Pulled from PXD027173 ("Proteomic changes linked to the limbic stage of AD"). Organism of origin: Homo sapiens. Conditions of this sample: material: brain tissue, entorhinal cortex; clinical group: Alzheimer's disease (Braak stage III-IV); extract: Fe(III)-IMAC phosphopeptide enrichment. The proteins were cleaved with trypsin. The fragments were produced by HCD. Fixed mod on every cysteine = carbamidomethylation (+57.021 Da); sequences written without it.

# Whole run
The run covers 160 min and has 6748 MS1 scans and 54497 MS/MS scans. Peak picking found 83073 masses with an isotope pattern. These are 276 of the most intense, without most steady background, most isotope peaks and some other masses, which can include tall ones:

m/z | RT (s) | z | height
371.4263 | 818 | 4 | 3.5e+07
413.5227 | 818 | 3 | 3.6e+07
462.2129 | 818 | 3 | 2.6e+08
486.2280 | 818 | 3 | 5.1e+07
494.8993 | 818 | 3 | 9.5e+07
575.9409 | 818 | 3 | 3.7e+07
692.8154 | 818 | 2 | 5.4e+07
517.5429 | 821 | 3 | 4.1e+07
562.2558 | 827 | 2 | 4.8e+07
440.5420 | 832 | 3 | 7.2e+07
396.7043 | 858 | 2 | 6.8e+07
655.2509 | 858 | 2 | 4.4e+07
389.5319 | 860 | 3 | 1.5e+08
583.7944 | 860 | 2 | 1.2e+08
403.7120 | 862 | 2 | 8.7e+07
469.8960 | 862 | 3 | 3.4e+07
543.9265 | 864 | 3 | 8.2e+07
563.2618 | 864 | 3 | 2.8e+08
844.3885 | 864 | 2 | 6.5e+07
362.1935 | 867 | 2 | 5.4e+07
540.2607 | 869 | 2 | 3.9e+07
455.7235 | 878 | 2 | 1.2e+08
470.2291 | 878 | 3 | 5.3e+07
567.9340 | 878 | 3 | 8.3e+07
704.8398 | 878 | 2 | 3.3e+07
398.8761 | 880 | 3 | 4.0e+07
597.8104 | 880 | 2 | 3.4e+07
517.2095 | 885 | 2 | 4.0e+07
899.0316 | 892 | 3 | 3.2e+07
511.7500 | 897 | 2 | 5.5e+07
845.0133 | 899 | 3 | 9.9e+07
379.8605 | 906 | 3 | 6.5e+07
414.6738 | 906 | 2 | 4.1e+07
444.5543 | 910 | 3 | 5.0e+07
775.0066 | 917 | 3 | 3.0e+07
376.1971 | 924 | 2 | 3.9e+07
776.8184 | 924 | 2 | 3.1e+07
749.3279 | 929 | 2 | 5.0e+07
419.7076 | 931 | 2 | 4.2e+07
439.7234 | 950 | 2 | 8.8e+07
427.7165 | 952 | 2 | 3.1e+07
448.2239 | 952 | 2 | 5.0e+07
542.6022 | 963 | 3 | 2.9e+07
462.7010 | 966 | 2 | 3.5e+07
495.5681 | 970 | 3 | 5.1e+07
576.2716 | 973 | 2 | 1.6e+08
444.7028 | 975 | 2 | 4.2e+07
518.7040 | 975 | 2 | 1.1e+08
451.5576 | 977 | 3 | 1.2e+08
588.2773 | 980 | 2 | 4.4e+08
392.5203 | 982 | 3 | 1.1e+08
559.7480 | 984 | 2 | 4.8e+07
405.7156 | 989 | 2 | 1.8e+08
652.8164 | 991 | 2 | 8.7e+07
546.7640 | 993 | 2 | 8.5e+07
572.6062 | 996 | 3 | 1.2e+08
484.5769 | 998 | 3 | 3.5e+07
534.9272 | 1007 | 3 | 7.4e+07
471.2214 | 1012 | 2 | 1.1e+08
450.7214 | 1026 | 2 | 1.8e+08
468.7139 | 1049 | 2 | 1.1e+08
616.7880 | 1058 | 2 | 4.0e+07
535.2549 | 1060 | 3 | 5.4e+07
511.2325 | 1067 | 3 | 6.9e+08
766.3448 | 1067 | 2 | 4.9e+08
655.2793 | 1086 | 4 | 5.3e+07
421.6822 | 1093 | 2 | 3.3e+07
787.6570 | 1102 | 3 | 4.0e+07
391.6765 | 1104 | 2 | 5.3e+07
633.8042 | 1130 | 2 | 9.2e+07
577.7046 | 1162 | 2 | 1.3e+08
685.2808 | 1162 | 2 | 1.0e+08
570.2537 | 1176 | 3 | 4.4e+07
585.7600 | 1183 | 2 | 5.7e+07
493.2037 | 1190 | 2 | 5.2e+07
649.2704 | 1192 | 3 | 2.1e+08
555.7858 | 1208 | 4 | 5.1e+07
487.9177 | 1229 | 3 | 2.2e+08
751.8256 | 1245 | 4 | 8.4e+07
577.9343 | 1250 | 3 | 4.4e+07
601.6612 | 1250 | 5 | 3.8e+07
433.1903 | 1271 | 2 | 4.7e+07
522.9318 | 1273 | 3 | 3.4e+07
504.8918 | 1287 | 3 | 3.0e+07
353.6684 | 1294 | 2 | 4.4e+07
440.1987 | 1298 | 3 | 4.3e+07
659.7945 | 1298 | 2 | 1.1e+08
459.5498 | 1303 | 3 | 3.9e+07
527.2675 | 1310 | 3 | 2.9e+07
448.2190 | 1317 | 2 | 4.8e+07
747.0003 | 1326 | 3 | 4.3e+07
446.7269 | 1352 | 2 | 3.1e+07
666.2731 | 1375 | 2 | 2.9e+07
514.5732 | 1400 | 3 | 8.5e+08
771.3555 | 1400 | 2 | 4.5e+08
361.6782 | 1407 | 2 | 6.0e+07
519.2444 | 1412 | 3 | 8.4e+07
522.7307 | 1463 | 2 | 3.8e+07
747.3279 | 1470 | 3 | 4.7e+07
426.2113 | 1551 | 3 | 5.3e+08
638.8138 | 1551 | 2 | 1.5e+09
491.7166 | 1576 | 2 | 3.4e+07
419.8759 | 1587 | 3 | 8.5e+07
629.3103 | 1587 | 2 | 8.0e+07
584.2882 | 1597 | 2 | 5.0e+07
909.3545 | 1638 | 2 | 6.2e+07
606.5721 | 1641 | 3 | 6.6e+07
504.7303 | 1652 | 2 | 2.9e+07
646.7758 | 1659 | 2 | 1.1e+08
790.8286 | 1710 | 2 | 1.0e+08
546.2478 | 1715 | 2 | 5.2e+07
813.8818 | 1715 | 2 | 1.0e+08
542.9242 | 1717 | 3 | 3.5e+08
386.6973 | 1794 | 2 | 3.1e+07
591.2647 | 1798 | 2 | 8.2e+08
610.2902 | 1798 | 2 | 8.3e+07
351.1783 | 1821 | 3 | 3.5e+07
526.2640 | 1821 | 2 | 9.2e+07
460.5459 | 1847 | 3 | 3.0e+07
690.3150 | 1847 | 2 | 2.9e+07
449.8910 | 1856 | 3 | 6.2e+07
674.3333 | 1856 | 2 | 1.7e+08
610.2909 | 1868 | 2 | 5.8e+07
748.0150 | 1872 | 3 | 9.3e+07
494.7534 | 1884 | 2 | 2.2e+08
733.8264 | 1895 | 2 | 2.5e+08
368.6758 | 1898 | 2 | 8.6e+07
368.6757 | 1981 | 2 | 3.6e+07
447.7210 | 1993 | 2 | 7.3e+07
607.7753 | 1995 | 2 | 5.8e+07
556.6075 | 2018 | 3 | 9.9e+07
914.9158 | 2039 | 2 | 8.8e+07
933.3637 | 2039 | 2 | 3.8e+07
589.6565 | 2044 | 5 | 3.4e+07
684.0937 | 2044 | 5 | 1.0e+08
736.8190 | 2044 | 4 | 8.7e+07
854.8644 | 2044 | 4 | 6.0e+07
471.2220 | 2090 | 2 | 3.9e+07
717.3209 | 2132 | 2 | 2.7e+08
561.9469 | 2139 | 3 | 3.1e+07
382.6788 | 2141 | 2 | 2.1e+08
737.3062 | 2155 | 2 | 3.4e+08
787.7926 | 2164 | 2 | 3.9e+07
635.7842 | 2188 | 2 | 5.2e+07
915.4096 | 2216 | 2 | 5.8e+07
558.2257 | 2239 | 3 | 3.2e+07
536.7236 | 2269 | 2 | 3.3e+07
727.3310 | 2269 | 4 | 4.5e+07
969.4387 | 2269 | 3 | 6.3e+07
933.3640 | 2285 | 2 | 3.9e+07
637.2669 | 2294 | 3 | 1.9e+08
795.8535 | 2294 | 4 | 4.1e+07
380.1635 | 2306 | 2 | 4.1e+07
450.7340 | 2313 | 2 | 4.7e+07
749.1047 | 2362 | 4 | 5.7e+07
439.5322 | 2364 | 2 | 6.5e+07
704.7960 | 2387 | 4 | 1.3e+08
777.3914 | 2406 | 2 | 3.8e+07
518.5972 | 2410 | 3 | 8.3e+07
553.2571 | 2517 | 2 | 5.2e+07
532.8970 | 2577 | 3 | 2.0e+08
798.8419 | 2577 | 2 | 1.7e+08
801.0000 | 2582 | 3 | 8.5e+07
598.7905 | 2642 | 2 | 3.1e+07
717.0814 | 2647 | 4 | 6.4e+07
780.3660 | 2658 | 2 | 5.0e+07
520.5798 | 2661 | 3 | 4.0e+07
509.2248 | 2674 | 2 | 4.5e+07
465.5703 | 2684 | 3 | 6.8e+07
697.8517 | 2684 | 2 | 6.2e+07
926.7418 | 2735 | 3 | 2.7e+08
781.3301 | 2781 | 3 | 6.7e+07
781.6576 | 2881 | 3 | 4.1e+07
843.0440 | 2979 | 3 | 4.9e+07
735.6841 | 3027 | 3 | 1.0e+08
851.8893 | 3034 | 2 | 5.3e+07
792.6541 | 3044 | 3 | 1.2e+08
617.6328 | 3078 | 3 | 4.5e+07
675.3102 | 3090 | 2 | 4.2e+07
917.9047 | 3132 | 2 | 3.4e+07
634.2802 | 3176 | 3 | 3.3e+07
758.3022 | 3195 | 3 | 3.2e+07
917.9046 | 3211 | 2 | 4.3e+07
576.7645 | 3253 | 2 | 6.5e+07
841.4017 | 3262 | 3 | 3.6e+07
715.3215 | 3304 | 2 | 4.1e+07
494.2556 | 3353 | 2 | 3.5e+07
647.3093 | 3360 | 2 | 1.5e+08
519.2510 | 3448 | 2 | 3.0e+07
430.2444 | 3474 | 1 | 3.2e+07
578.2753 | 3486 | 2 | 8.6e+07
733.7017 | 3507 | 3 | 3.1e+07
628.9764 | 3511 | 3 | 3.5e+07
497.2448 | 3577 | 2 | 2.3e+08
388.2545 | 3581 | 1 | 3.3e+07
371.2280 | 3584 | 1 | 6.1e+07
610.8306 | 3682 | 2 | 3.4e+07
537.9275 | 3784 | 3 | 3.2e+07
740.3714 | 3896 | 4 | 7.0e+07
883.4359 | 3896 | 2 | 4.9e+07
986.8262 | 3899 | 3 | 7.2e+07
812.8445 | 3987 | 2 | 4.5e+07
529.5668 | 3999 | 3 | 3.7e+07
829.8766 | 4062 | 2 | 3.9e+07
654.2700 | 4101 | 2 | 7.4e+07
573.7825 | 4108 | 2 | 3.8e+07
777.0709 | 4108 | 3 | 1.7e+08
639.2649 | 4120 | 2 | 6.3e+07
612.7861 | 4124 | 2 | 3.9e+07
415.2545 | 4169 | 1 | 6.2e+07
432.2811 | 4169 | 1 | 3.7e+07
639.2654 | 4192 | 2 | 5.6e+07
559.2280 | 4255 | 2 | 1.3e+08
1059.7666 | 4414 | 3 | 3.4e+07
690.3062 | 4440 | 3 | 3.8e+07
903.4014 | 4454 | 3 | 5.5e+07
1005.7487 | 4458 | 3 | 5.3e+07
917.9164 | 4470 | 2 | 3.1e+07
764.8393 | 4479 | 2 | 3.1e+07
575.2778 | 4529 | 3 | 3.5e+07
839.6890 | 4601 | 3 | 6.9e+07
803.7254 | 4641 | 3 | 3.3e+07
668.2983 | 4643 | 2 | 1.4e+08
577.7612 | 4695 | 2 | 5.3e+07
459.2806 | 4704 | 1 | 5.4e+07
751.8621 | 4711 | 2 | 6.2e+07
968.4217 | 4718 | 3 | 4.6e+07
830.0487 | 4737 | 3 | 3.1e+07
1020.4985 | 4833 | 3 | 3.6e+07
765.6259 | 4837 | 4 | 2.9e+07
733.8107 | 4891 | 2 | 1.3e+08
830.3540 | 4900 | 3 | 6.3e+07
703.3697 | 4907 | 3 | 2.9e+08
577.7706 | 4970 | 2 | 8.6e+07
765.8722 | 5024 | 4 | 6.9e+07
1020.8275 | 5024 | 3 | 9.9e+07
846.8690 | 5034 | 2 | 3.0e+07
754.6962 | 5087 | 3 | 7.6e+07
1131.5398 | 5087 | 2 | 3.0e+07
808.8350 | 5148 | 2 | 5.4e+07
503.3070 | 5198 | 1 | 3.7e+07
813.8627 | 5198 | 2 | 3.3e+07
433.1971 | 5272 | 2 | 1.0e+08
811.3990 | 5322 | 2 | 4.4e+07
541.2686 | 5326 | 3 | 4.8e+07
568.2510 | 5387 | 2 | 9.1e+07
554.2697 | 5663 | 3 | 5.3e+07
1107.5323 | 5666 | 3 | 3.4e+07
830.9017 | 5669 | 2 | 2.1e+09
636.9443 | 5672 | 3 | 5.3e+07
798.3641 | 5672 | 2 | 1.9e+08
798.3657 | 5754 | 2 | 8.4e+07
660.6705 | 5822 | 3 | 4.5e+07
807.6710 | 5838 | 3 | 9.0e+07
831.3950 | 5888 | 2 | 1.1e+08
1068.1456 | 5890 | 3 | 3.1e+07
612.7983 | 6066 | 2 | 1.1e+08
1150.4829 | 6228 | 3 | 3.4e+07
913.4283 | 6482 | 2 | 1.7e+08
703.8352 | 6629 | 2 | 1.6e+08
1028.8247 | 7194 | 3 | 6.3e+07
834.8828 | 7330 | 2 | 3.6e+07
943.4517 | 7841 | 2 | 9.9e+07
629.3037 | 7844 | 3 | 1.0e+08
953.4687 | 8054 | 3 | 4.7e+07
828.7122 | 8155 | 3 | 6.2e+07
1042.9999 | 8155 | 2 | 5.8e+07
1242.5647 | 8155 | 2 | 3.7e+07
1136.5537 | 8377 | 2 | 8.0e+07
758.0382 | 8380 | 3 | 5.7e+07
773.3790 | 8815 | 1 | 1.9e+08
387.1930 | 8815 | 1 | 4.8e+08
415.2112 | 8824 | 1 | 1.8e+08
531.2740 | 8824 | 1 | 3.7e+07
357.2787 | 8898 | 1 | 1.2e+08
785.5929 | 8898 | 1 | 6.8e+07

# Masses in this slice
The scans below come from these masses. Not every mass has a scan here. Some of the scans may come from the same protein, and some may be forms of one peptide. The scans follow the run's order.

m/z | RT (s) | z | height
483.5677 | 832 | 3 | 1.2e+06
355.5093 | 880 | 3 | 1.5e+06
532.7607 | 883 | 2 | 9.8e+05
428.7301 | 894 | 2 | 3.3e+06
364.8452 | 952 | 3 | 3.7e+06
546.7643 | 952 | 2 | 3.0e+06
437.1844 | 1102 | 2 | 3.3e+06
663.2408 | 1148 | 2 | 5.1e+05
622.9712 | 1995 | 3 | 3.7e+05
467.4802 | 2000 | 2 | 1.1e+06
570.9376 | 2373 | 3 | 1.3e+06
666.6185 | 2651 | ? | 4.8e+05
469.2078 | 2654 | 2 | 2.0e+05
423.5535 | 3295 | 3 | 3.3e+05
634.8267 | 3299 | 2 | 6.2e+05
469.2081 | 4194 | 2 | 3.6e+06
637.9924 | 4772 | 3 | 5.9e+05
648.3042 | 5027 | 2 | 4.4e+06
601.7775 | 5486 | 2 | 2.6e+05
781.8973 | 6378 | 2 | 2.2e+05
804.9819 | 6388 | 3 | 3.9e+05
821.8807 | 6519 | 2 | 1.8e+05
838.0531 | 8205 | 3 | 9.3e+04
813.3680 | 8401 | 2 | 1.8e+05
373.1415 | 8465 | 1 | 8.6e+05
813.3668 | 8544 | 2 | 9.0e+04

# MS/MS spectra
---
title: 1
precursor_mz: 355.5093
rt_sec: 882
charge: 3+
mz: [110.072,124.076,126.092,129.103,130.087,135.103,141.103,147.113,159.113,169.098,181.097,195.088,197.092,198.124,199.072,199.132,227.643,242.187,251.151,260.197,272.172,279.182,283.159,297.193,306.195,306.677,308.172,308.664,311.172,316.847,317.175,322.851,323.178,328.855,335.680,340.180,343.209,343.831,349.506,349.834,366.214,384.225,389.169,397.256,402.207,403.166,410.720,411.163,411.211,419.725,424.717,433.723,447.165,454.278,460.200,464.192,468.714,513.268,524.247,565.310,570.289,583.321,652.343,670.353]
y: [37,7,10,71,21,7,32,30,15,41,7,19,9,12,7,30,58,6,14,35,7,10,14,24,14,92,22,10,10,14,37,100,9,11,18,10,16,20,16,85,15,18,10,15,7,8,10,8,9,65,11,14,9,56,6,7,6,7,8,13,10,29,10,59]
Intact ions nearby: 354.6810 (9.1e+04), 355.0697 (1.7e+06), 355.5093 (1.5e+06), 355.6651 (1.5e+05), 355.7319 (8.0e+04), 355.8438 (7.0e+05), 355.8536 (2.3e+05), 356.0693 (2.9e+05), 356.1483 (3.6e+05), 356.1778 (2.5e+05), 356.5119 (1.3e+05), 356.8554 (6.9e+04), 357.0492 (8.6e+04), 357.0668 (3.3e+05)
First choice: KS[Phospho]VSEGHLK (confidence 0.99)
From: Glial fibrillary acidic protein (GFAP, P14136)
Peak identities: {"precursor-H3PO4^3": 322.85, "precursor-NH3^3": 349.83, "y1-H2O": 129.10, "y8-H3PO4^2": 419.73, "y6": 670.35, "y4^2": 227.64, "y4": 454.28, "imm(H)": 110.07, "y2": 260.20, "y1": 147.11, "y3^2": 199.13, "y5": 583.32, "b3-H3PO4": 297.19, "int. GHL": 308.17, "y1-NH3": 130.09, "int. GH": 195.09, "b4-H3PO4": 384.23, "y6^2": 335.68, "precursor-H2O^3": 349.51, "y3": 397.26, "y5-H2O^2": 283.16, "int. HL": 251.15, "y5-H2O": 565.31, "b2-H3PO4": 198.12, "y6-H2O": 652.34, "b8-H3PO4^2": 410.72, "b6-H3PO4": 570.29, "b7^2": 403.17, "int. SEGH": 411.16, "b5-H3PO4": 513.27, "b4-H2O": 464.19, "y2-H2O": 242.19, "y8-NH3^2": 460.20, "y8^2": 468.71}

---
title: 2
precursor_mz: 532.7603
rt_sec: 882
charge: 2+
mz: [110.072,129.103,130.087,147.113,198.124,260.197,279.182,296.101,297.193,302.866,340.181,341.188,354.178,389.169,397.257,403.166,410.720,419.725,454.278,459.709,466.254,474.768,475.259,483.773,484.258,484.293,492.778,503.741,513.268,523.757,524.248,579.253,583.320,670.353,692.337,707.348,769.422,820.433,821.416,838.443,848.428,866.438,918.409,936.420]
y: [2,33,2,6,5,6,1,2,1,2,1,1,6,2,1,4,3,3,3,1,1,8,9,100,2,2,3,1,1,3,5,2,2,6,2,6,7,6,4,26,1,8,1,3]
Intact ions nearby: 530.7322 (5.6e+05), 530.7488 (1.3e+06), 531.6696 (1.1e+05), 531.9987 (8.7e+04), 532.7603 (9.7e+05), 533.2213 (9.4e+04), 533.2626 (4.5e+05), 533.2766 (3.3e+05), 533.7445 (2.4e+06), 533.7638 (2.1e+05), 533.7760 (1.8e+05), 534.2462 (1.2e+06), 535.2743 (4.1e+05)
Same neutral mass as scan 1, at another charge and at about the same time. Recurring here: scan 1's b7^2, y1, y2, y3, y4, y5 and y6.
First choice: KS[Phospho]VSEGHLK (confidence 0.99)
From: Glial fibrillary acidic protein (GFAP, P14136)
Peak identities: {"precursor-H3PO4^2": 483.77, "y1-H2O": 129.10, "y8-H3PO4": 838.44, "y7": 769.42, "b7-H3PO4": 707.35, "b8-H3PO4": 820.43, "y6": 670.35, "y2": 260.20, "b7-H3PO4^2": 354.18, "y1": 147.11, "precursor-NH3^2": 524.25, "b2-H3PO4": 198.12, "b7^2": 403.17, "y8-H3PO4^2": 419.73, "y8": 936.42, "b8-H3PO4^2": 410.72, "precursor-H2O^2": 523.76, "y4": 454.28, "y1-NH3": 130.09, "imm(H)": 110.07, "b2": 296.10, "y5": 583.32, "b3-H3PO4": 297.19, "b5-H3PO4": 513.27, "b8": 918.41, "b8^2": 459.71, "y3": 397.26}

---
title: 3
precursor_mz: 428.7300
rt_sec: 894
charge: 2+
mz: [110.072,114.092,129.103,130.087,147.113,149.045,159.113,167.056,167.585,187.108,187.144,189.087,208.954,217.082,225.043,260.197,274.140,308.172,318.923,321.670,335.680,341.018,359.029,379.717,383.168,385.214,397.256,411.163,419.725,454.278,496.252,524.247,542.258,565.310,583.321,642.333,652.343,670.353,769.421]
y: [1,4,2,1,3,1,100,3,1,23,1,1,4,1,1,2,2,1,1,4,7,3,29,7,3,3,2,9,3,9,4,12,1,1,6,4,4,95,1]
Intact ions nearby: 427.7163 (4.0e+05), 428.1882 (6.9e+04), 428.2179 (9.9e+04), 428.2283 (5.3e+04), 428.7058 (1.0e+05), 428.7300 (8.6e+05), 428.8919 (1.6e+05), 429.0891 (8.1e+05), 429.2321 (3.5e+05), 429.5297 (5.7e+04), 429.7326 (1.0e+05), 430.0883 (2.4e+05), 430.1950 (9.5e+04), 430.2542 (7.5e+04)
Against scan 2, this peptide measures about 208.06 Da lighter. Shared peaks include that scan's y1, y2, y3, y4, y5, y6 and y7.
First choice: SVSEGHLK (confidence 0.99)
From: Glial fibrillary acidic protein (GFAP, P14136)
Peak identities: {"a2": 159.11, "y6": 670.35, "b2": 187.11, "y4": 454.28, "int. SEGH": 411.16, "y6^2": 335.68, "y5": 583.32, "y6-H2O": 652.34, "precursor-H2O^2": 419.73, "y7^2": 385.21, "y1": 147.11, "y2": 260.20, "y1-H2O": 129.10, "y3": 397.26, "b3": 274.14, "imm(H)": 110.07, "y7": 769.42, "y1-NH3": 130.09, "int. GHL": 308.17, "int. SE": 217.08, "int. SE-CO": 189.09, "y5-H2O": 565.31}

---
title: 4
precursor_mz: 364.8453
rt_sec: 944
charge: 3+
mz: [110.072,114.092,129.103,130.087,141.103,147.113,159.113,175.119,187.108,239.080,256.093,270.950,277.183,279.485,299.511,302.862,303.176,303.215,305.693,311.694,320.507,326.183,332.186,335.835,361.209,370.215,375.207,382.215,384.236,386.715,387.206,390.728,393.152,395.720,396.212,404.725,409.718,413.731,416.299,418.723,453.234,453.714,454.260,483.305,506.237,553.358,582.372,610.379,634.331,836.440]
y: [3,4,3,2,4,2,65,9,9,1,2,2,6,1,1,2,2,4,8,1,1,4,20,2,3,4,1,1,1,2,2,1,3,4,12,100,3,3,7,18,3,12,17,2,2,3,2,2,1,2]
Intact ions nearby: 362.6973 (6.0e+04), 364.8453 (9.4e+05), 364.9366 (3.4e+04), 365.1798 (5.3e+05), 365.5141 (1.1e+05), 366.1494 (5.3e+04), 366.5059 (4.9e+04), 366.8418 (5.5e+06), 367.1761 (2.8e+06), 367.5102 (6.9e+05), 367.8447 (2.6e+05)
First choice: SVS[Phospho]EGHLKR (confidence 0.99)
From: Glial fibrillary acidic protein (GFAP, P14136)
Peak identities: {"y7-H3PO4^2": 404.73, "a2": 159.11, "precursor-H3PO4^3": 332.19, "y8-H3PO4^2": 454.26, "y7^2": 453.71, "y1": 175.12, "b2": 187.11, "y5^2": 305.69, "y3": 416.30, "y4^2": 277.18, "y6^2": 370.22, "y2": 303.22, "y4": 553.36, "y6-H2O^2": 361.21, "imm(H)": 110.07, "y5": 610.38, "y8^3": 335.84}

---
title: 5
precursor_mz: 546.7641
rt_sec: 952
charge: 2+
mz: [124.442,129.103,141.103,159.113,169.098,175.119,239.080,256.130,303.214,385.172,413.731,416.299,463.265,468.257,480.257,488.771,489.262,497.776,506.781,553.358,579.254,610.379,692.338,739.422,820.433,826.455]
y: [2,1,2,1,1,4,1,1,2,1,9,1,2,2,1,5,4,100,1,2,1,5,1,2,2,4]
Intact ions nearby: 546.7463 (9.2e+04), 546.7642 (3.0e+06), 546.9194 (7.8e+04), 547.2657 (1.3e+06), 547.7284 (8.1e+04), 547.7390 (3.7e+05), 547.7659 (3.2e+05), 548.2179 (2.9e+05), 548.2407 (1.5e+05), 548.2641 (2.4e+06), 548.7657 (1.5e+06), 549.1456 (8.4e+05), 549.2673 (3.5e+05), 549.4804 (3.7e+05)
Same neutral mass as scan 4, at another charge and at about the same time. A modification may sit on another residue here, which would move the fragments between the two sites. Recurring here: that scan's y1, y2, y3, y4 and y5.
First choice: S[Phospho]VSEGHLKR (confidence 0.99)
From: Glial fibrillary acidic protein (GFAP, P14136)
Peak identities: {"precursor-H3PO4^2": 497.78, "y7^2": 413.73, "y5": 610.38, "y7": 826.46, "y1": 175.12, "y6": 739.42, "y8^2": 463.27, "y2": 303.21, "b8-H3PO4": 820.43, "y4": 553.36, "b7-H3PO4": 692.34, "b3-H3PO4": 256.13, "y3": 416.30, "b2-H3PO4": 169.10, "b6-H3PO4": 579.25, "a2": 239.08, "b4-H3PO4": 385.17}

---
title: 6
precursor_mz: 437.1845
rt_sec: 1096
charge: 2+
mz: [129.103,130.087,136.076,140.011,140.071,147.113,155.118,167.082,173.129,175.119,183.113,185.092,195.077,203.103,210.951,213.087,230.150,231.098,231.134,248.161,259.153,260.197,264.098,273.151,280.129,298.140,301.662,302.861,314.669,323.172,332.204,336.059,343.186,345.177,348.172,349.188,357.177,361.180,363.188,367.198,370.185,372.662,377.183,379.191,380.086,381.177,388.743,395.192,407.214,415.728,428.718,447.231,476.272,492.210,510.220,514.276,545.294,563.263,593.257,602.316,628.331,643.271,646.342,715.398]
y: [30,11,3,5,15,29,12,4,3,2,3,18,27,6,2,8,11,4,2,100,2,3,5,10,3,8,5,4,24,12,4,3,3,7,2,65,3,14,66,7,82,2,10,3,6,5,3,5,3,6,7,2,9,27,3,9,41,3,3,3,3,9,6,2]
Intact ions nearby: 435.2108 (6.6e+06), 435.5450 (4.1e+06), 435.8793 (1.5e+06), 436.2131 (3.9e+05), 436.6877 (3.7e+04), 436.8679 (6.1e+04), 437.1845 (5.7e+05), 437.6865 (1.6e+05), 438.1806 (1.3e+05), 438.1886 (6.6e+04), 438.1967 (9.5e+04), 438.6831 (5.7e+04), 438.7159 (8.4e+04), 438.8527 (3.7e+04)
First choice: ETS[Phospho]LDTK (confidence 0.99)
From: Glial fibrillary acidic protein (GFAP, P14136)
Peak identities: {"y2": 248.16, "y3": 363.19, "y5-H3PO4": 545.29, "y1-H2O": 129.10, "y1": 147.11, "y1-NH3": 130.09, "y2-H2O": 230.15, "y5-H3PO4^2": 273.15, "y4": 476.27, "y5": 643.27, "b2-H2O": 213.09, "y3-H2O": 345.18, "b3-H2O": 380.09, "y6-H3PO4": 646.34, "a2": 203.10, "b2": 231.10, "y2-NH3": 231.13, "y6^2": 372.66}

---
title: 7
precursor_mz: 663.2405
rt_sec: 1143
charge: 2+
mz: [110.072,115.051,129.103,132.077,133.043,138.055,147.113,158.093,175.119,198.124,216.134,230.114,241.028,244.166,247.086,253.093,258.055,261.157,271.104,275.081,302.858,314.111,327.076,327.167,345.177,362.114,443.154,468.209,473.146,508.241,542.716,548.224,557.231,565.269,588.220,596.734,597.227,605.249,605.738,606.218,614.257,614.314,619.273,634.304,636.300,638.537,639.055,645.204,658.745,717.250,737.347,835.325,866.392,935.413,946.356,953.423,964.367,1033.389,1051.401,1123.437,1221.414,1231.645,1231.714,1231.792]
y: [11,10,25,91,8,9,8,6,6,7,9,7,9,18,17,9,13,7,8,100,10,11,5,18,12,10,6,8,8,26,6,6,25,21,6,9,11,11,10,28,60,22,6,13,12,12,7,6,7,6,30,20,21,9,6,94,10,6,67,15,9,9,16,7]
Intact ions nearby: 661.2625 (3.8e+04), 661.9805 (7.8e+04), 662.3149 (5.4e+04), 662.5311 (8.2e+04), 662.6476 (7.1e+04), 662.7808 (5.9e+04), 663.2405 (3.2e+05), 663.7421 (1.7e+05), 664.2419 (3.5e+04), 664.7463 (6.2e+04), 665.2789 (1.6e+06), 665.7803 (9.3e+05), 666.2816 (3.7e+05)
First choice: NCSETQYES[Phospho]K (confidence 0.99)
From: 14-3-3 protein gamma (YWHAG, P61981)
Peak identities: {"b2": 275.08, "y8-H3PO4": 953.42, "y8": 1051.40, "precursor-H3PO4^2": 614.26, "y6-H3PO4": 737.35, "y4": 606.22, "y4-H3PO4": 508.24, "y1-H2O": 129.10, "y9-H3PO4^2": 557.23, "y7-H3PO4": 866.39, "y6": 835.33, "a2": 247.09, "b2-NH3": 258.06, "y5-H3PO4": 636.30, "y3-H3PO4": 345.18, "y2": 314.11, "b3": 362.11, "y7": 964.37, "y2-H3PO4": 216.13, "y1": 147.11, "imm(C(cam))": 133.04, "b4-H2O": 473.15, "int. TQ": 230.11, "y5-NH3": 717.25, "y8-H2O": 1033.39, "y3": 443.15, "y7-H2O": 946.36}

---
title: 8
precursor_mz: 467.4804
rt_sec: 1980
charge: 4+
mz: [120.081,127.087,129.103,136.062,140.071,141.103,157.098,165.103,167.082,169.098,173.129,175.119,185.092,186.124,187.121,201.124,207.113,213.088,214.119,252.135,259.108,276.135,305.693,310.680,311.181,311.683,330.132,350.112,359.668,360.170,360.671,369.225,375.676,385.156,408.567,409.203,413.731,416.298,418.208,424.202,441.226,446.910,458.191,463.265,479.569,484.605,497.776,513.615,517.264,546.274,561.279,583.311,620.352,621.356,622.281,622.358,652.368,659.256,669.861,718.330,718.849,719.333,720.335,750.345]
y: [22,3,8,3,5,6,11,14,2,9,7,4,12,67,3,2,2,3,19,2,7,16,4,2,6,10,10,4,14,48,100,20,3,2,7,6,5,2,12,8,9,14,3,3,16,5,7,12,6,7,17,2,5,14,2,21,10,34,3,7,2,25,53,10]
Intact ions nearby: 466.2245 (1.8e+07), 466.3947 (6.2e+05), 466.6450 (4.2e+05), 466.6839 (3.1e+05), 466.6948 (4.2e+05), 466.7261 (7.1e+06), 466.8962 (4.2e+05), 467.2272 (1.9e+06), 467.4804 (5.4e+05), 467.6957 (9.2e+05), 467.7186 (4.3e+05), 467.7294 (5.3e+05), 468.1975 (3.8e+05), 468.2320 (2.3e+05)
Relative to scan 4, the neutral mass is about 774.38 Da heavier. The peaks in common include scan 4's y1, y3 and y5^2.
First choice: ETSLDTKS[Phospho]VSEGHLKR (confidence 0.80) / other (confidence 0.20)
From: Glial fibrillary acidic protein (GFAP, P14136), if the peptide is right
Peak identities: {"y12^3": 479.57, "y11^3": 441.23, "y9-H3PO4^2": 497.78, "y14^3": 546.27, "y13^3": 517.26, "y7^2": 413.73, "y5^2": 305.69, "y1": 175.12, "y12-H3PO4^2": 669.86, "b2-H2O": 213.09, "y8^2": 463.27, "y12^2": 718.85, "y3": 416.30}

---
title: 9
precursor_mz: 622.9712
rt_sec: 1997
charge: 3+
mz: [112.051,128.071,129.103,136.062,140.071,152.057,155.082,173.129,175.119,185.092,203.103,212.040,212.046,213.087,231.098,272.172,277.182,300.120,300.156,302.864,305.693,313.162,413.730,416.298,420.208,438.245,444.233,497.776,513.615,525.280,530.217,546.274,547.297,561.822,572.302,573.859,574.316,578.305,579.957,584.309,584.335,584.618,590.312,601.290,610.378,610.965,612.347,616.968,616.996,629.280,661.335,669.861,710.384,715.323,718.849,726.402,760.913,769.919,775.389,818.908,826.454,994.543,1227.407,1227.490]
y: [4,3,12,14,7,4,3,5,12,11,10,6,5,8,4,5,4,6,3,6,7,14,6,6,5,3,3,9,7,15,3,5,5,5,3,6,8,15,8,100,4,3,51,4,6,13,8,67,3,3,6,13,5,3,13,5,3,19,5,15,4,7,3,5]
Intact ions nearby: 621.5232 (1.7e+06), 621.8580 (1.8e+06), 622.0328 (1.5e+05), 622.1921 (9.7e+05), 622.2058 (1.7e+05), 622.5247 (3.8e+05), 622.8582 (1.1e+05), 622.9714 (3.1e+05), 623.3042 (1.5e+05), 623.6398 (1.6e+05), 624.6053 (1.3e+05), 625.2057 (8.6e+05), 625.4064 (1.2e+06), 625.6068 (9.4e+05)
Compared with scan 4, this peptide measures about 774.38 Da heavier. Shared peaks include that scan's y1, y3, y4^2, y5 and y5^2.
First choice: ETSLDTKS[Phospho]VSEGHLKR (confidence 0.98)
From: Glial fibrillary acidic protein (GFAP, P14136)
Peak identities: {"precursor-H2O^3": 616.97, "precursor-H3PO4^3": 590.31, "y14-H3PO4^2": 769.92, "y14^2": 818.91, "y12-H3PO4^2": 669.86, "y12^2": 718.85, "y1": 175.12, "a2": 203.10, "y9-H3PO4^2": 497.78, "y15^3": 579.96, "y11-H3PO4^2": 612.35, "b2-H2O": 213.09, "y5^2": 305.69, "y9-H3PO4": 994.54, "b3-H2O": 300.12, "y5": 610.38, "y3": 416.30, "y7^2": 413.73, "y11^2": 661.34, "y13-H3PO4^2": 726.40, "y10-H3PO4^2": 561.82, "b7": 775.39, "y14^3": 546.27, "b2": 231.10, "y4^2": 277.18, "y7": 826.45, "b6-H2O": 629.28}

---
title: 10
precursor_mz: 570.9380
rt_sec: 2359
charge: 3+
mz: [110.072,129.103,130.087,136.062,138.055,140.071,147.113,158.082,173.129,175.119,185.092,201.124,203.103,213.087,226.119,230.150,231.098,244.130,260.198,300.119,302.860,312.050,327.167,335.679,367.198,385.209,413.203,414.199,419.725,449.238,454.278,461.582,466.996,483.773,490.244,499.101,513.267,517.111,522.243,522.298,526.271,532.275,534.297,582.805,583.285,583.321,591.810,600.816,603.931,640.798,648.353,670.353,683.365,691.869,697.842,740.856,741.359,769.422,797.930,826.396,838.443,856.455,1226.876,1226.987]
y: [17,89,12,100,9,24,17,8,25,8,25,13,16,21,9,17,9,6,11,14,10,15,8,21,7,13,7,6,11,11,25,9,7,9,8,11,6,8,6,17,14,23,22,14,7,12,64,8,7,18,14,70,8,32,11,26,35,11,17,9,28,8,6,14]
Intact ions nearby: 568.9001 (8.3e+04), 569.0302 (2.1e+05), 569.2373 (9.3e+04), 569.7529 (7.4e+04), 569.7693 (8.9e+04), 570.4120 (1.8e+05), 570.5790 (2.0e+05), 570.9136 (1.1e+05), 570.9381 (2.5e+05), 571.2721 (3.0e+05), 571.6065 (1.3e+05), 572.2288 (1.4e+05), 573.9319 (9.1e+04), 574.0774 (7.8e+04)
Against scan 9, the neutral mass is about 156.10 Da lighter. The peaks in common include that scan's b2. Moved by the same mass, divided by the ion's charge: scan 9's y3 to 260.20 (y2 here), y5 to 454.28 (y4 here), y7 to 670.35 (y6 here), y7^2 to 335.68 (y6^2 here), y11^2 to 583.29 (y10^2 here).
First choice: ETSLDTKS[Phospho]VSEGHLK (confidence 0.90) / ETSLDT[Phospho]KSVSEGHLK (confidence 0.05)
From: Glial fibrillary acidic protein (GFAP, P14136)
Peak identities under the best match: {"y1-H2O": 129.10, "y6": 670.35, "y11-H3PO4^2": 591.81, "y13^2 iso1": 741.36, "y13-H3PO4^2": 691.87, "y8-H3PO4": 838.44, "y13^2": 740.86, "y4": 454.28, "int. SL-CO": 173.13, "y10-H3PO4^2": 534.30, "b2-H2O": 213.09, "y6^2": 335.68, "y11^2": 640.80, "imm(H)": 110.07, "int. TK": 230.15, "y1": 147.11, "a2": 203.10, "b3-H2O": 300.12, "y12-H3PO4^2": 648.35, "int. SL": 201.12, "y1-NH3": 130.09, "y5": 583.32, "y7": 769.42, "y8-H3PO4^2": 419.73, "y2": 260.20, "y9-H3PO4^2": 483.77, "b2": 231.10, "y6-NH3^2": 327.17, "b4-H2O": 413.20, "y10^2": 583.29}

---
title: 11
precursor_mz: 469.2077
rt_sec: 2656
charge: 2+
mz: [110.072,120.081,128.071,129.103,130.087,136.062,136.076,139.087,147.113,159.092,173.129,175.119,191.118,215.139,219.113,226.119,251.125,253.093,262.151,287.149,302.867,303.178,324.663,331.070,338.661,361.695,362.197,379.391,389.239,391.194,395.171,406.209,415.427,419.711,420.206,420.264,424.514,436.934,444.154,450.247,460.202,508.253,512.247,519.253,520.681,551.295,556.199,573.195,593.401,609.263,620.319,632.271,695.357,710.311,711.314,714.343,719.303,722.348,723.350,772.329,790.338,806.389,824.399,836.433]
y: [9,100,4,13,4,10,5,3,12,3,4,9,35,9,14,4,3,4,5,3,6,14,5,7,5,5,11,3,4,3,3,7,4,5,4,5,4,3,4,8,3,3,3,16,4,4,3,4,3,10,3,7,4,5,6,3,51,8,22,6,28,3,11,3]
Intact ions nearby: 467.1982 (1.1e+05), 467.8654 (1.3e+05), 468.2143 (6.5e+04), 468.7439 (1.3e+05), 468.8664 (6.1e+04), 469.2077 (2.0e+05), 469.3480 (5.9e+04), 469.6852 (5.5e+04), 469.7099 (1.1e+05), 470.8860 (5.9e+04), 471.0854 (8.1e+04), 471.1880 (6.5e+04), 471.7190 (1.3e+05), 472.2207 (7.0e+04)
First choice: FASY[Phospho]IEK (confidence 0.99)
From: Glial fibrillary acidic protein (GFAP, P14136)
Peak identities: {"imm(F)": 120.08, "y5": 719.30, "a2": 191.12, "y6": 790.34, "b2": 219.11, "y1-H2O": 129.10, "y1": 147.11, "int. SY[Phospho]": 331.07, "y4": 632.27, "y6-H2O": 772.33, "imm(Y)": 136.08, "int. SY[Phospho]IE": 573.20, "y1-NH3": 130.09, "int. SY[Phospho]I": 444.15, "y3": 389.24, "precursor-H2O^2": 460.20}

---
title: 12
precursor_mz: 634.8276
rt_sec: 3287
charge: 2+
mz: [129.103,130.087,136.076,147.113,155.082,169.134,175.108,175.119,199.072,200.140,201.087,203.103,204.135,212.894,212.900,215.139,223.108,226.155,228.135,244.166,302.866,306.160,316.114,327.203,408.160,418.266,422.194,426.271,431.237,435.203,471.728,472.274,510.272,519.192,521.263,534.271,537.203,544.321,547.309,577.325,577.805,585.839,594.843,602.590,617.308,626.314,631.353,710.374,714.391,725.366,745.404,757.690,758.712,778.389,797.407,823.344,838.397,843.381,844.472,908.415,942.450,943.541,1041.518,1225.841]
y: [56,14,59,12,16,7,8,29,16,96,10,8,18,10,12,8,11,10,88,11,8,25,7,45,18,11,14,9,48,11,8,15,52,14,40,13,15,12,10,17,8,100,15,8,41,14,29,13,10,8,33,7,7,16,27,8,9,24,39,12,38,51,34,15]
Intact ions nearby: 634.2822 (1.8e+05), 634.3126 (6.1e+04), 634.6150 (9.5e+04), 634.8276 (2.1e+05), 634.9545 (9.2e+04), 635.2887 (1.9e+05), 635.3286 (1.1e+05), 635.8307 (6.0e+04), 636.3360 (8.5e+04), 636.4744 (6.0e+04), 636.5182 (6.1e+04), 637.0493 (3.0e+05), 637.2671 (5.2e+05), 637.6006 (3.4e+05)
First choice: NIVVKT[Phospho]VEMR (confidence 0.99)
From: Glial fibrillary acidic protein (GFAP, P14136)
Peak identities: {"precursor-H3PO4^2": 585.84, "a2": 200.14, "b2": 228.14, "y8-H3PO4": 943.54, "b3": 327.20, "y5-H3PO4": 617.31, "y8^2": 521.26, "y7-H3PO4": 844.47, "y7": 942.45, "y8": 1041.52, "y6-H3PO4": 745.40, "y1": 175.12, "y2": 306.16, "y6": 843.38, "y8-H3PO4^2": 472.27, "precursor-NH3^2": 626.31, "y6^2": 422.19, "y4": 534.27, "y3": 435.20, "b4": 426.27, "y9^2": 577.81, "y7^2": 471.73}

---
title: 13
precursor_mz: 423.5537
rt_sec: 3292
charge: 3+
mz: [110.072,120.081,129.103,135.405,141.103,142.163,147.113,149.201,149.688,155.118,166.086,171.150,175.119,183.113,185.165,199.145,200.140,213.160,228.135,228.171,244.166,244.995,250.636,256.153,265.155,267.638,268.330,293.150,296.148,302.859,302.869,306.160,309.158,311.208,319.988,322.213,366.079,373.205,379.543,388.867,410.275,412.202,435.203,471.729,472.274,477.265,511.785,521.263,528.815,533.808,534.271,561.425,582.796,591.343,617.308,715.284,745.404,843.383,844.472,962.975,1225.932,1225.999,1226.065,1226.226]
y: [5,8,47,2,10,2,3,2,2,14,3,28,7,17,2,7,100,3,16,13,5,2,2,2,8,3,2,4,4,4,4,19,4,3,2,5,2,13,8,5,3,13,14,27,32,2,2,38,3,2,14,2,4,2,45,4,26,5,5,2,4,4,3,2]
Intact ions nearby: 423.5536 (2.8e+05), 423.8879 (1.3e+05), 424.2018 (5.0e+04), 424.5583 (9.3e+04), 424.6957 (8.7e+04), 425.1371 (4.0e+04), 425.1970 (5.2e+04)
The same neutral mass as scan 12, at another charge and at about the same time. Recurring here: scan 12's b2, y1, y2, y3, y4, y6, y7^2 and y8^2.
First choice: NIVVKT[Phospho]VEMR (confidence 0.99)
From: Glial fibrillary acidic protein (GFAP, P14136)
Peak identities: {"a2": 200.14, "y5-H3PO4": 617.31, "y8^2": 521.26, "y8-H3PO4^2": 472.27, "int. VV-CO": 171.15, "y7^2": 471.73, "y6-H3PO4": 745.40, "y2": 306.16, "b2": 228.14, "y4": 534.27, "y3": 435.20, "y6-H3PO4^2": 373.21, "int. VK": 228.17, "int. VV": 199.15, "y1": 175.12, "y6": 843.38, "y7-H3PO4": 844.47, "y5-H3PO4^2": 309.16, "y5": 715.28, "y9-H3PO4^2": 528.82, "int. IV": 213.16, "y4^2": 267.64, "int. IV-CO": 185.17}

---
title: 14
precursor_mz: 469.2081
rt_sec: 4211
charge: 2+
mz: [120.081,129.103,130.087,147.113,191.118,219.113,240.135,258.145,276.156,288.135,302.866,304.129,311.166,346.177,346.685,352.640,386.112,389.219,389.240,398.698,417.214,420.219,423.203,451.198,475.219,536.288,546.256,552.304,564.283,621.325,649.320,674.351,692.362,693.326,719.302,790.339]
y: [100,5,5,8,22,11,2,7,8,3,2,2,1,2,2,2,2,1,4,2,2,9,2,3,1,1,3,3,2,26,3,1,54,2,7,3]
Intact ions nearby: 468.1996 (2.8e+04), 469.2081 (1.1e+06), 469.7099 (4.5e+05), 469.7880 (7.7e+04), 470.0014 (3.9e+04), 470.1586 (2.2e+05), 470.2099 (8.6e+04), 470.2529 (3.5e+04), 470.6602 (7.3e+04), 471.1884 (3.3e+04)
Same precursor as scan 11, but 26 min later. A modification may sit on another residue here, which would move the fragments between the two sites. Recurring here: scan 11's b2, y1, y3, y5 and y6.
First choice: FAS[Phospho]YIEK (confidence 0.99)
From: Glial fibrillary acidic protein (GFAP, P14136)
Peak identities: {"imm(F)": 120.08, "y6-H3PO4": 692.36, "y5-H3PO4": 621.33, "a2": 191.12, "b2": 219.11, "precursor-H3PO4^2": 420.22, "y1": 147.11, "y2": 276.16, "y5": 719.30, "y2-H2O": 258.15, "y1-NH3": 130.09, "y1-H2O": 129.10, "y3": 389.24, "b4-H3PO4": 451.20, "y4": 552.30, "y6": 790.34, "b3-H3PO4": 288.14, "b5-H3PO4": 564.28, "b6-H3PO4": 693.33, "b3": 386.11, "y6-H3PO4^2": 346.69, "y5-H3PO4^2": 311.17}

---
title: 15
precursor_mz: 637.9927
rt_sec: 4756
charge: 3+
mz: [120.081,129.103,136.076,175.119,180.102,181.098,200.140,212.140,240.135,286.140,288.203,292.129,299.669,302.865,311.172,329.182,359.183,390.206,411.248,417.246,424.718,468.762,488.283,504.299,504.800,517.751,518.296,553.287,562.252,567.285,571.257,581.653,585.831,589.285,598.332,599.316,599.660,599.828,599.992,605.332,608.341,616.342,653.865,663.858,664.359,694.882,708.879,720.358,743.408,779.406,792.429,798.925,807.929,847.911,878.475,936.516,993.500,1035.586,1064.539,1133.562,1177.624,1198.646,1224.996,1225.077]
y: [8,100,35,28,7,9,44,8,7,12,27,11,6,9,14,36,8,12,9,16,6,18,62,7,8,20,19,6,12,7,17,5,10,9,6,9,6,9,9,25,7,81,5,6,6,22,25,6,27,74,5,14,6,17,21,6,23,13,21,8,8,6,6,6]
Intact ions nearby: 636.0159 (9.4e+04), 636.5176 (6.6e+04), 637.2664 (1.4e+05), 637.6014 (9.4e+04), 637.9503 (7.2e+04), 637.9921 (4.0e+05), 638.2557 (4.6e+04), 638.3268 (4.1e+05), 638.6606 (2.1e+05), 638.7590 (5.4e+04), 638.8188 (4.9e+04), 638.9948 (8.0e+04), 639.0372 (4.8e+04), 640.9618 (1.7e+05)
First choice: AKEPT[Phospho]KLADVYQAELR (confidence 0.99)
From: Glial fibrillary acidic protein (GFAP, P14136)
Peak identities: {"y5": 616.34, "y6": 779.41, "y4": 488.28, "b2": 200.14, "b3": 329.18, "imm(Y)": 136.08, "y1": 175.12, "y2": 288.20, "y13-H3PO4^2": 743.41, "precursor-H3PO4^3": 605.33, "y8": 993.50, "y12-H3PO4^2": 694.88, "y9": 1064.54, "y7": 878.48, "b9^2": 517.75, "b10-H3PO4^2": 518.30, "b9-H3PO4^2": 468.76, "y14-H2O^2": 847.91, "y3": 417.25, "b3-H2O": 311.17, "b10-H3PO4": 1035.59, "y6^2": 390.21, "int. ADV": 286.14, "int. YQ": 292.13, "b11-H3PO4^2": 599.83, "b8-H3PO4^2": 411.25, "y5-NH3": 599.32, "y10": 1177.62, "b10": 1133.56, "b10^2": 567.29, "b12-H3PO4^2 iso1": 664.36, "y5-H2O": 598.33, "b9-H3PO4": 936.52, "b12-H3PO4^2": 663.86, "b11-H3PO4": 1198.65, "b7^2": 424.72, "y14-H3PO4^2": 807.93, "y5-H2O^2": 299.67}

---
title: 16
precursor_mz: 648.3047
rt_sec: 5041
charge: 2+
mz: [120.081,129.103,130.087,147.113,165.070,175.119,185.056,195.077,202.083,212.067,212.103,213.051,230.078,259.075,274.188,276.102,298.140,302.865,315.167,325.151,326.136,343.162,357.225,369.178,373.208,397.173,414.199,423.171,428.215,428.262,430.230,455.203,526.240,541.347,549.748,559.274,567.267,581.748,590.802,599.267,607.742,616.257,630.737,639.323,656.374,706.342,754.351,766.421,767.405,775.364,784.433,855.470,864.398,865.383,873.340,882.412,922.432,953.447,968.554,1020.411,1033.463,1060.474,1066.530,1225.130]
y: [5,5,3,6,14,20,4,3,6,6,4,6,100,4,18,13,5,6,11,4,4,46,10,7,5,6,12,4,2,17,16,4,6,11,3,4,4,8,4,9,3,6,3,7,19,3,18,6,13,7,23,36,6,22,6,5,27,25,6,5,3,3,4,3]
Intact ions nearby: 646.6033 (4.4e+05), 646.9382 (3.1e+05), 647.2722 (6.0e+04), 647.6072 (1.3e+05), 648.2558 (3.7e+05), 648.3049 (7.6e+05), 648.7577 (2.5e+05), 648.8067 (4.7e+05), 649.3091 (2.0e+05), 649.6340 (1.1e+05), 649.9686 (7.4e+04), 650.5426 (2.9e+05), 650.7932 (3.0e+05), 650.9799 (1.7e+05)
First choice: DNLAQDLAT[Phospho]VR (confidence 0.99)
From: Glial fibrillary acidic protein (GFAP, P14136)
Peak identities: {"b2": 230.08, "b3": 343.16, "y8-H3PO4": 855.47, "y8": 953.45, "y7-H3PO4": 784.43, "y7-NH3": 865.38, "y1": 175.12, "y6-H3PO4": 656.37, "y6": 754.35, "y2": 274.19, "y4-H3PO4": 428.26, "b4": 414.20, "y5-H3PO4": 541.35, "a3": 315.17, "y3-H3PO4": 357.23, "y5": 639.32, "b4-NH3": 397.17, "a2": 202.08, "y4": 526.24, "b2-NH3": 213.05, "b2-H2O": 212.07, "y7-H2O": 864.40, "y9-H3PO4": 968.55, "y7": 882.41, "y3": 455.20, "b3-H2O": 325.15, "b3-NH3": 326.14, "y9": 1066.53, "int. LAQD": 428.22}

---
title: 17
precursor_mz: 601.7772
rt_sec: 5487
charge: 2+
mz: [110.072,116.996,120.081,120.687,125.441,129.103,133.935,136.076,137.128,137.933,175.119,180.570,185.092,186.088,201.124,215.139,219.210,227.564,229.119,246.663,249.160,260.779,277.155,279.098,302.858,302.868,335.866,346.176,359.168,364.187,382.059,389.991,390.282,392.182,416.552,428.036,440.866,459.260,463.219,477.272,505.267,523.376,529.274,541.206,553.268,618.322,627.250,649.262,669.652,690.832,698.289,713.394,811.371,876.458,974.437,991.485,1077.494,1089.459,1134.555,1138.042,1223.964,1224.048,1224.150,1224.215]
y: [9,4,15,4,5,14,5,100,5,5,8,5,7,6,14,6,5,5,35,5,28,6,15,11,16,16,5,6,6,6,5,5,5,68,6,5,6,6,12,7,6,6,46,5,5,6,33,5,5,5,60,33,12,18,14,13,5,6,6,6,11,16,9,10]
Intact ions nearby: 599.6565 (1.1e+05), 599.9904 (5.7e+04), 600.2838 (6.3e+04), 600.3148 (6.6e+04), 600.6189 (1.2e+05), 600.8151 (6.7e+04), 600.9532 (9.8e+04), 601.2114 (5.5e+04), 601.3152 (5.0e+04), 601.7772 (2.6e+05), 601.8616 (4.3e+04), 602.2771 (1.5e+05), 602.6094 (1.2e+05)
First choice: IDYIAGLDS[Phospho]R (confidence 0.99)
From: Adenine phosphoribosyltransferase (APRT, P07741)
Peak identities: {"imm(Y)": 136.08, "b3": 392.18, "y6": 698.29, "y5-H3PO4": 529.27, "b2": 229.12, "y7-H3PO4": 713.39, "y5": 627.25, "int. YI-CO": 249.16, "y8-H3PO4": 876.46, "int. YI": 277.16, "y8": 974.44, "a2": 201.12, "y9-H3PO4": 991.49, "y7": 811.37, "int. DYIA": 463.22, "int. DY": 279.10, "y1": 175.12, "a4": 477.27, "y3-H3PO4": 359.17, "a3": 364.19, "b4": 505.27, "y9": 1089.46}

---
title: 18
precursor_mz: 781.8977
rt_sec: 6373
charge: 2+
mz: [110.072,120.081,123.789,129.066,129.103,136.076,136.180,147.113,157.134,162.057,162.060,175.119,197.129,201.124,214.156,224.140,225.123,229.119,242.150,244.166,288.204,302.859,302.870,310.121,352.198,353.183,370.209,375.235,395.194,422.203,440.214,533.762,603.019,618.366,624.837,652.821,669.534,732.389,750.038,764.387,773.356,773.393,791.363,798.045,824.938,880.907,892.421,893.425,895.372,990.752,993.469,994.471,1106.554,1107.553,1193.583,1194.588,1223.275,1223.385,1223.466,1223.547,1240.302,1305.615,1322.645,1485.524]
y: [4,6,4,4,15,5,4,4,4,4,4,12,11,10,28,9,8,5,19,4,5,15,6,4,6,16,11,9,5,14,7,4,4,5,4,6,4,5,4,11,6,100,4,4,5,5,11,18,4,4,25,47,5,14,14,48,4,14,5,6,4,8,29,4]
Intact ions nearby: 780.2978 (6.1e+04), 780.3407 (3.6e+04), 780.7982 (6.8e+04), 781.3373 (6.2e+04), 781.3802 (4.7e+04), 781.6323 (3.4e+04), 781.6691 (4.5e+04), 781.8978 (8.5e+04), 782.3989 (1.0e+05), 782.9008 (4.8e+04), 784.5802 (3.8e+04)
First choice: QLQSLTCDLESLR (confidence 0.99)
From: Glial fibrillary acidic protein (GFAP, P14136)
Peak identities: {"a2": 214.16, "y8": 993.47, "b2": 242.15, "b3-NH3": 353.18, "y10": 1193.58, "y1": 175.12, "y7": 892.42, "b3": 370.21, "int. SL": 201.12, "y3": 375.24, "b2-H2O": 224.14, "b2-NH3": 225.12, "b4-NH3": 440.21, "b3-H2O": 352.20, "int. DL": 229.12, "y9": 1106.55, "y2": 288.20, "y6": 732.39}

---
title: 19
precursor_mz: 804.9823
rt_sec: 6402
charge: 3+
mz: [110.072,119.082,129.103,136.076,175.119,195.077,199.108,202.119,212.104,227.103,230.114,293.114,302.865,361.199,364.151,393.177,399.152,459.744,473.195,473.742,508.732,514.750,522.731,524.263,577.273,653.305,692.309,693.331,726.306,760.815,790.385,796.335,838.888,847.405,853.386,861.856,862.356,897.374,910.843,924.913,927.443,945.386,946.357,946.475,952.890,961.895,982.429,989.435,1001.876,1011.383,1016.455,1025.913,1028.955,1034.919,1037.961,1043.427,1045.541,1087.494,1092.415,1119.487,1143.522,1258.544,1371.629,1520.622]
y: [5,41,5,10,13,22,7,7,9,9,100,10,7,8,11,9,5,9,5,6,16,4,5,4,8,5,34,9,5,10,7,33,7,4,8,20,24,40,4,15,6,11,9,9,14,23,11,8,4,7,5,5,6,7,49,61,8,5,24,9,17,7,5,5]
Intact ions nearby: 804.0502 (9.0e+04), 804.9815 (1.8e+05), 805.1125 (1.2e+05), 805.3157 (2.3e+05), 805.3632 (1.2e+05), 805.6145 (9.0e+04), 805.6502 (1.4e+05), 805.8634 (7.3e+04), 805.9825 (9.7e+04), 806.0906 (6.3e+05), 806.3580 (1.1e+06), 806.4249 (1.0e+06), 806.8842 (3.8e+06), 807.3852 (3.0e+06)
First choice: TQYEAMAS[Phospho]SNMHEAEEWYR (confidence 0.90) / TQYEAMASS[Phospho]NMHEAEEWYR (confidence 0.05)
From: Glial fibrillary acidic protein (GFAP, P14136)
Peak identities under the best match: {"b2": 230.11, "y17-H3PO4^2": 1043.43, "y15-H3PO4^2": 897.37, "y13-H3PO4^2": 796.34, "y14-H3PO4^2 iso1": 862.36, "y17^2": 1092.42, "y16-H3PO4^2": 961.90, "y14-H3PO4^2": 861.86, "y1": 175.12, "int. YEA": 364.15, "y7": 982.43, "int. YE": 293.11, "y12-H3PO4^2": 760.82, "imm(Y)": 136.08, "b3": 393.18, "y15^2": 946.36, "b2-H2O": 212.10, "y8": 1119.49, "y6": 853.39, "a2": 202.12, "imm(H)": 110.07, "y4": 653.31, "y11^2": 726.31, "y12-H3PO4": 1520.62, "y3": 524.26, "y16-H2O^2": 1001.88, "y14^2": 910.84}

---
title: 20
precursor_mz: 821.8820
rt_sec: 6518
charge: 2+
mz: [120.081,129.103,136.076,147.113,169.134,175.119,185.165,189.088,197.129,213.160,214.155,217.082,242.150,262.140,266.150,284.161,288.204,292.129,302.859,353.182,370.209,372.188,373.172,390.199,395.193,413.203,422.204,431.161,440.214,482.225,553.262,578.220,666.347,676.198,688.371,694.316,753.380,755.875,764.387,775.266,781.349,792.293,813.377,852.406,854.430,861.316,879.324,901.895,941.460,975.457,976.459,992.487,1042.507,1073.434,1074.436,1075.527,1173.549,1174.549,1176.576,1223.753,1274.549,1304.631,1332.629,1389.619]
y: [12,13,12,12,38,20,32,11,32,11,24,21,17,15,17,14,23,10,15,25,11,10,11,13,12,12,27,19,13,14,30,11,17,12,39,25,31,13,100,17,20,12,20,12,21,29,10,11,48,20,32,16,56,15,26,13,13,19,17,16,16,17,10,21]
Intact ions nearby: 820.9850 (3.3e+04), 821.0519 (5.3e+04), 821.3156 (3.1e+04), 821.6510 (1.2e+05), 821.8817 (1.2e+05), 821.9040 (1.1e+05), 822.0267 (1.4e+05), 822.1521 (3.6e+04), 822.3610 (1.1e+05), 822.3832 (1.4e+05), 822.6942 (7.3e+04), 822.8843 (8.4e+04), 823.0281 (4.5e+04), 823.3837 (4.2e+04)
Relative to scan 18, this peptide measures about 79.97 Da heavier. Shared peaks include that scan's b2, b3, y1 and y2. Shifted by that mass: scan 18's y8 to 1073.43.
First choice: QLQSLTCDLES[Phospho]LR (confidence 0.65) / QLQSLT[Phospho]CDLESLR (confidence 0.25)
From: Glial fibrillary acidic protein (GFAP, P14136)
Peak identities under the best match: {"b3-NH3": 353.18, "a2": 214.16, "y2": 288.20, "y1": 175.12, "y8-H3PO4": 975.46, "b2": 242.15, "y8": 1073.43, "b4-NH3": 440.21, "b3": 370.21}

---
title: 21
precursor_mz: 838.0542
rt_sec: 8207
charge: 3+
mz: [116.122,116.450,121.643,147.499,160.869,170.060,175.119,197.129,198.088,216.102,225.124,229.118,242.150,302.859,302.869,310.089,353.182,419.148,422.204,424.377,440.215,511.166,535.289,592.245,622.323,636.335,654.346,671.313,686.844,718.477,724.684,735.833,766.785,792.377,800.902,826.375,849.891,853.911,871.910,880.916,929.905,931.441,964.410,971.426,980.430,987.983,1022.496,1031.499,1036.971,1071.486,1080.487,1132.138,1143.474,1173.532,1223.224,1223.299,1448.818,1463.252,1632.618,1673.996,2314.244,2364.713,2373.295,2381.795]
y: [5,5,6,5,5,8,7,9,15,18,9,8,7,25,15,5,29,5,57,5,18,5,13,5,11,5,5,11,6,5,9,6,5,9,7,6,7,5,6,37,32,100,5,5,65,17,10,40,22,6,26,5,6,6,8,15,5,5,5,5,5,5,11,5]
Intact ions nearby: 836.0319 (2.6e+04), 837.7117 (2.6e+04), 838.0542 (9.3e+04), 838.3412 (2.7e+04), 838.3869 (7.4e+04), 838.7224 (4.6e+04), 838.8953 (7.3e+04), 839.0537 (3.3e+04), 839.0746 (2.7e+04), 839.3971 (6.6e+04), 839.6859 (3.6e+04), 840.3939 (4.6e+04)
First choice: [Gln->pyro-Glu]-QLQSLTCDLESLRGTNES[Phospho]LER (confidence 0.65) / [Gln->pyro-Glu]-QLQSLTCDLES[Phospho]LRGTNESLER (confidence 0.15) / [Gln->pyro-Glu]-QLQSLTCDLESLRGT[Phospho]NESLER (confidence 0.15)
From: Glial fibrillary acidic protein (GFAP, P14136)
Peak identities under the best match: {"y16-H3PO4^2": 931.44, "y16^2": 980.43, "b4-H2O": 422.20, "y18-H3PO4^2": 1031.50, "y15-H3PO4^2": 880.92, "y15^2": 929.91, "b3": 353.18, "y18^2": 1080.49, "y17^2": 1036.97, "b4": 440.22, "y17-H3PO4^2": 987.98, "b5-H2O": 535.29, "y11-H3PO4^2": 622.32, "y11^2": 671.31, "y13^2": 792.38, "a2": 197.13, "b2": 225.12, "int. DL": 229.12, "y14-H3PO4^2": 800.90, "y14^2": 849.89, "int. LQ": 242.15, "y1": 175.12, "y12-H3PO4^2": 686.84, "y18-H2O^2": 1071.49, "y12^2": 735.83, "b6": 654.35, "y16-H2O^2": 971.43, "b6-H2O": 636.34}

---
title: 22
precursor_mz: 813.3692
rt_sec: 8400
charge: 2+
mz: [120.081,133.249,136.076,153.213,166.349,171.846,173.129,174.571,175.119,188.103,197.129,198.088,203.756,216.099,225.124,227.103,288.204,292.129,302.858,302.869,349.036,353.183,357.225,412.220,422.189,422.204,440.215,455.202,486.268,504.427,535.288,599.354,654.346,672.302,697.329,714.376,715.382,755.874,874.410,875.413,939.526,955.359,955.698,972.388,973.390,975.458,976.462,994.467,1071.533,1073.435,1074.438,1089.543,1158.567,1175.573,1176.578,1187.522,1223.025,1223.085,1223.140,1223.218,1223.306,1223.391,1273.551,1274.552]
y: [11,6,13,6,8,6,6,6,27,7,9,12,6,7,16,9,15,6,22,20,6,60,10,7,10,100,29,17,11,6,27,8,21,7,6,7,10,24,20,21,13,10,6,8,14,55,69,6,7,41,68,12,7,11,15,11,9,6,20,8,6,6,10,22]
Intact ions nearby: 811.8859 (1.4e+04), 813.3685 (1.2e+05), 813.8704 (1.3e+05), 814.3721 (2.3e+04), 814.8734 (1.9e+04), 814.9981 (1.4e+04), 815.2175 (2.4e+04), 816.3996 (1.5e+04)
First choice: [Gln->pyro-Glu]-QLQSLTCDLES[Phospho]LR (confidence 0.99)
From: Glial fibrillary acidic protein (GFAP, P14136)
Peak identities: {"b4-H2O": 422.20, "b3": 353.18, "y8-H3PO4": 975.46, "y8": 1073.44, "b4": 440.22, "y1": 175.12, "b5-H2O": 535.29, "b6": 654.35, "y7-H3PO4 iso1": 875.41, "y7-H3PO4": 874.41, "y3": 455.20, "b2": 225.12, "y10-H3PO4 iso1": 1176.58, "y2": 288.20, "int. QS-H2O": 198.09, "y10-H3PO4": 1175.57, "y4-H3PO4": 486.27, "y3-H3PO4": 357.23, "y10": 1273.55, "y7-NH3": 955.36, "a2": 197.13, "y7": 972.39, "y5-H3PO4": 599.35, "y6-H3PO4": 714.38, "int. QS-CO": 188.10, "a4": 412.22, "int. QS": 216.10, "y5": 697.33}

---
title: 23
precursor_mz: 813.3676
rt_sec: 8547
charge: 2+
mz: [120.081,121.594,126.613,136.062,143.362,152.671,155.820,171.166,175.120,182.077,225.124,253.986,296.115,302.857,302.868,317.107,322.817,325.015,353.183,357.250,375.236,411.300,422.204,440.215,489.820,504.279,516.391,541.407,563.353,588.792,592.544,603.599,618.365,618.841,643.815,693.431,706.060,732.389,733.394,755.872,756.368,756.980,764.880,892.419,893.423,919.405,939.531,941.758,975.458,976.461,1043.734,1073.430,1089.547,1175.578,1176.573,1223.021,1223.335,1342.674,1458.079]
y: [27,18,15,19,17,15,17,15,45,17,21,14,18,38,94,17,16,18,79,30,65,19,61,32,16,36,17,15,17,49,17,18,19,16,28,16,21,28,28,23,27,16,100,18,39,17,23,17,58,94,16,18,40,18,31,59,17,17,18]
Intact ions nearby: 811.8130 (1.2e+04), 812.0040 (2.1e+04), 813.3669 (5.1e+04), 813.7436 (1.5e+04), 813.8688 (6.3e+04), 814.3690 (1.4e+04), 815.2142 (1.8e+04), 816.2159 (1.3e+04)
Same precursor as scan 22, but 2 min later. A modification may sit on another residue here, which would move the fragments between the two sites. The peaks in common include that scan's b2, b3, b4, y1 and y8.
First choice: [Gln->pyro-Glu]-QLQSLT[Phospho]CDLESLR (confidence 0.99)
From: Glial fibrillary acidic protein (GFAP, P14136)
Peak identities: {"b3": 353.18, "y3": 375.24, "b4-H2O": 422.20, "y8-H3PO4": 975.46, "y1": 175.12, "y4": 504.28, "b4": 440.22, "y6": 732.39, "b2": 225.12, "y10-H3PO4": 1175.58, "y8": 1073.43, "y7": 892.42}

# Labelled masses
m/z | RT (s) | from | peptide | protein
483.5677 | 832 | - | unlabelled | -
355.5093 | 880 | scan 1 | KS[Phospho]VSEGHLK | GFAP
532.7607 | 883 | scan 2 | KS[Phospho]VSEGHLK | GFAP
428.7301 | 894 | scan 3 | SVSEGHLK | GFAP
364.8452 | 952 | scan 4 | SVS[Phospho]EGHLKR | GFAP
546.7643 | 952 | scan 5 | S[Phospho]VSEGHLKR | GFAP
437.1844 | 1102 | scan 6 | ETS[Phospho]LDTK | GFAP
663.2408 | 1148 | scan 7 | NCSETQYES[Phospho]K | YWHAG
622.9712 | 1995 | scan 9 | ETSLDTKS[Phospho]VSEGHLKR | GFAP
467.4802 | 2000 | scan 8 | ETSLDTKS[Phospho]VSEGHLKR (uncertain) | GFAP, if the peptide is right
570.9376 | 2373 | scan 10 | ETSLDTKS[Phospho]VSEGHLK (site uncertain) | GFAP
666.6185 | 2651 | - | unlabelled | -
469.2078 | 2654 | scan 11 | FASY[Phospho]IEK | GFAP
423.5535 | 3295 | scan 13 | NIVVKT[Phospho]VEMR | GFAP
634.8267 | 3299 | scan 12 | NIVVKT[Phospho]VEMR | GFAP
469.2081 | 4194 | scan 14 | FAS[Phospho]YIEK | GFAP
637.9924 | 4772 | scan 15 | AKEPT[Phospho]KLADVYQAELR | GFAP
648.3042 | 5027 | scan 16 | DNLAQDLAT[Phospho]VR | GFAP
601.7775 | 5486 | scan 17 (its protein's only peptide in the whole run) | IDYIAGLDS[Phospho]R | APRT (rests on one peptide)
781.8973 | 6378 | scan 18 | QLQSLTCDLESLR | GFAP
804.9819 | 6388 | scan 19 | TQYEAMAS[Phospho]SNMHEAEEWYR (site uncertain) | GFAP
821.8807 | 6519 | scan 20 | QLQSLTCDLES[Phospho]LR (site uncertain) | GFAP
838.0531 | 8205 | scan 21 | [Gln->pyro-Glu]-QLQSLTCDLESLRGTNES[Phospho]LER (site uncertain) | GFAP
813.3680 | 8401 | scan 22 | [Gln->pyro-Glu]-QLQSLTCDLES[Phospho]LR | GFAP
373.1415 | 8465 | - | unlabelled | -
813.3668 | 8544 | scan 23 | [Gln->pyro-Glu]-QLQSLT[Phospho]CDLESLR | GFAP

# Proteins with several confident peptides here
- Scans 1, 2, 3, 4, 5, 6, 9, 10, 11, 12, 13, 14, 15, 16, 18, 19, 20, 21, 22 and 23: 13 peptides of Glial fibrillary acidic protein (GFAP, P14136). These scans cover residues 80-86, 106-121, 142-152, 240-258, 288-308 and 391-416 of its 432 residues. Scan 8 may belong here too.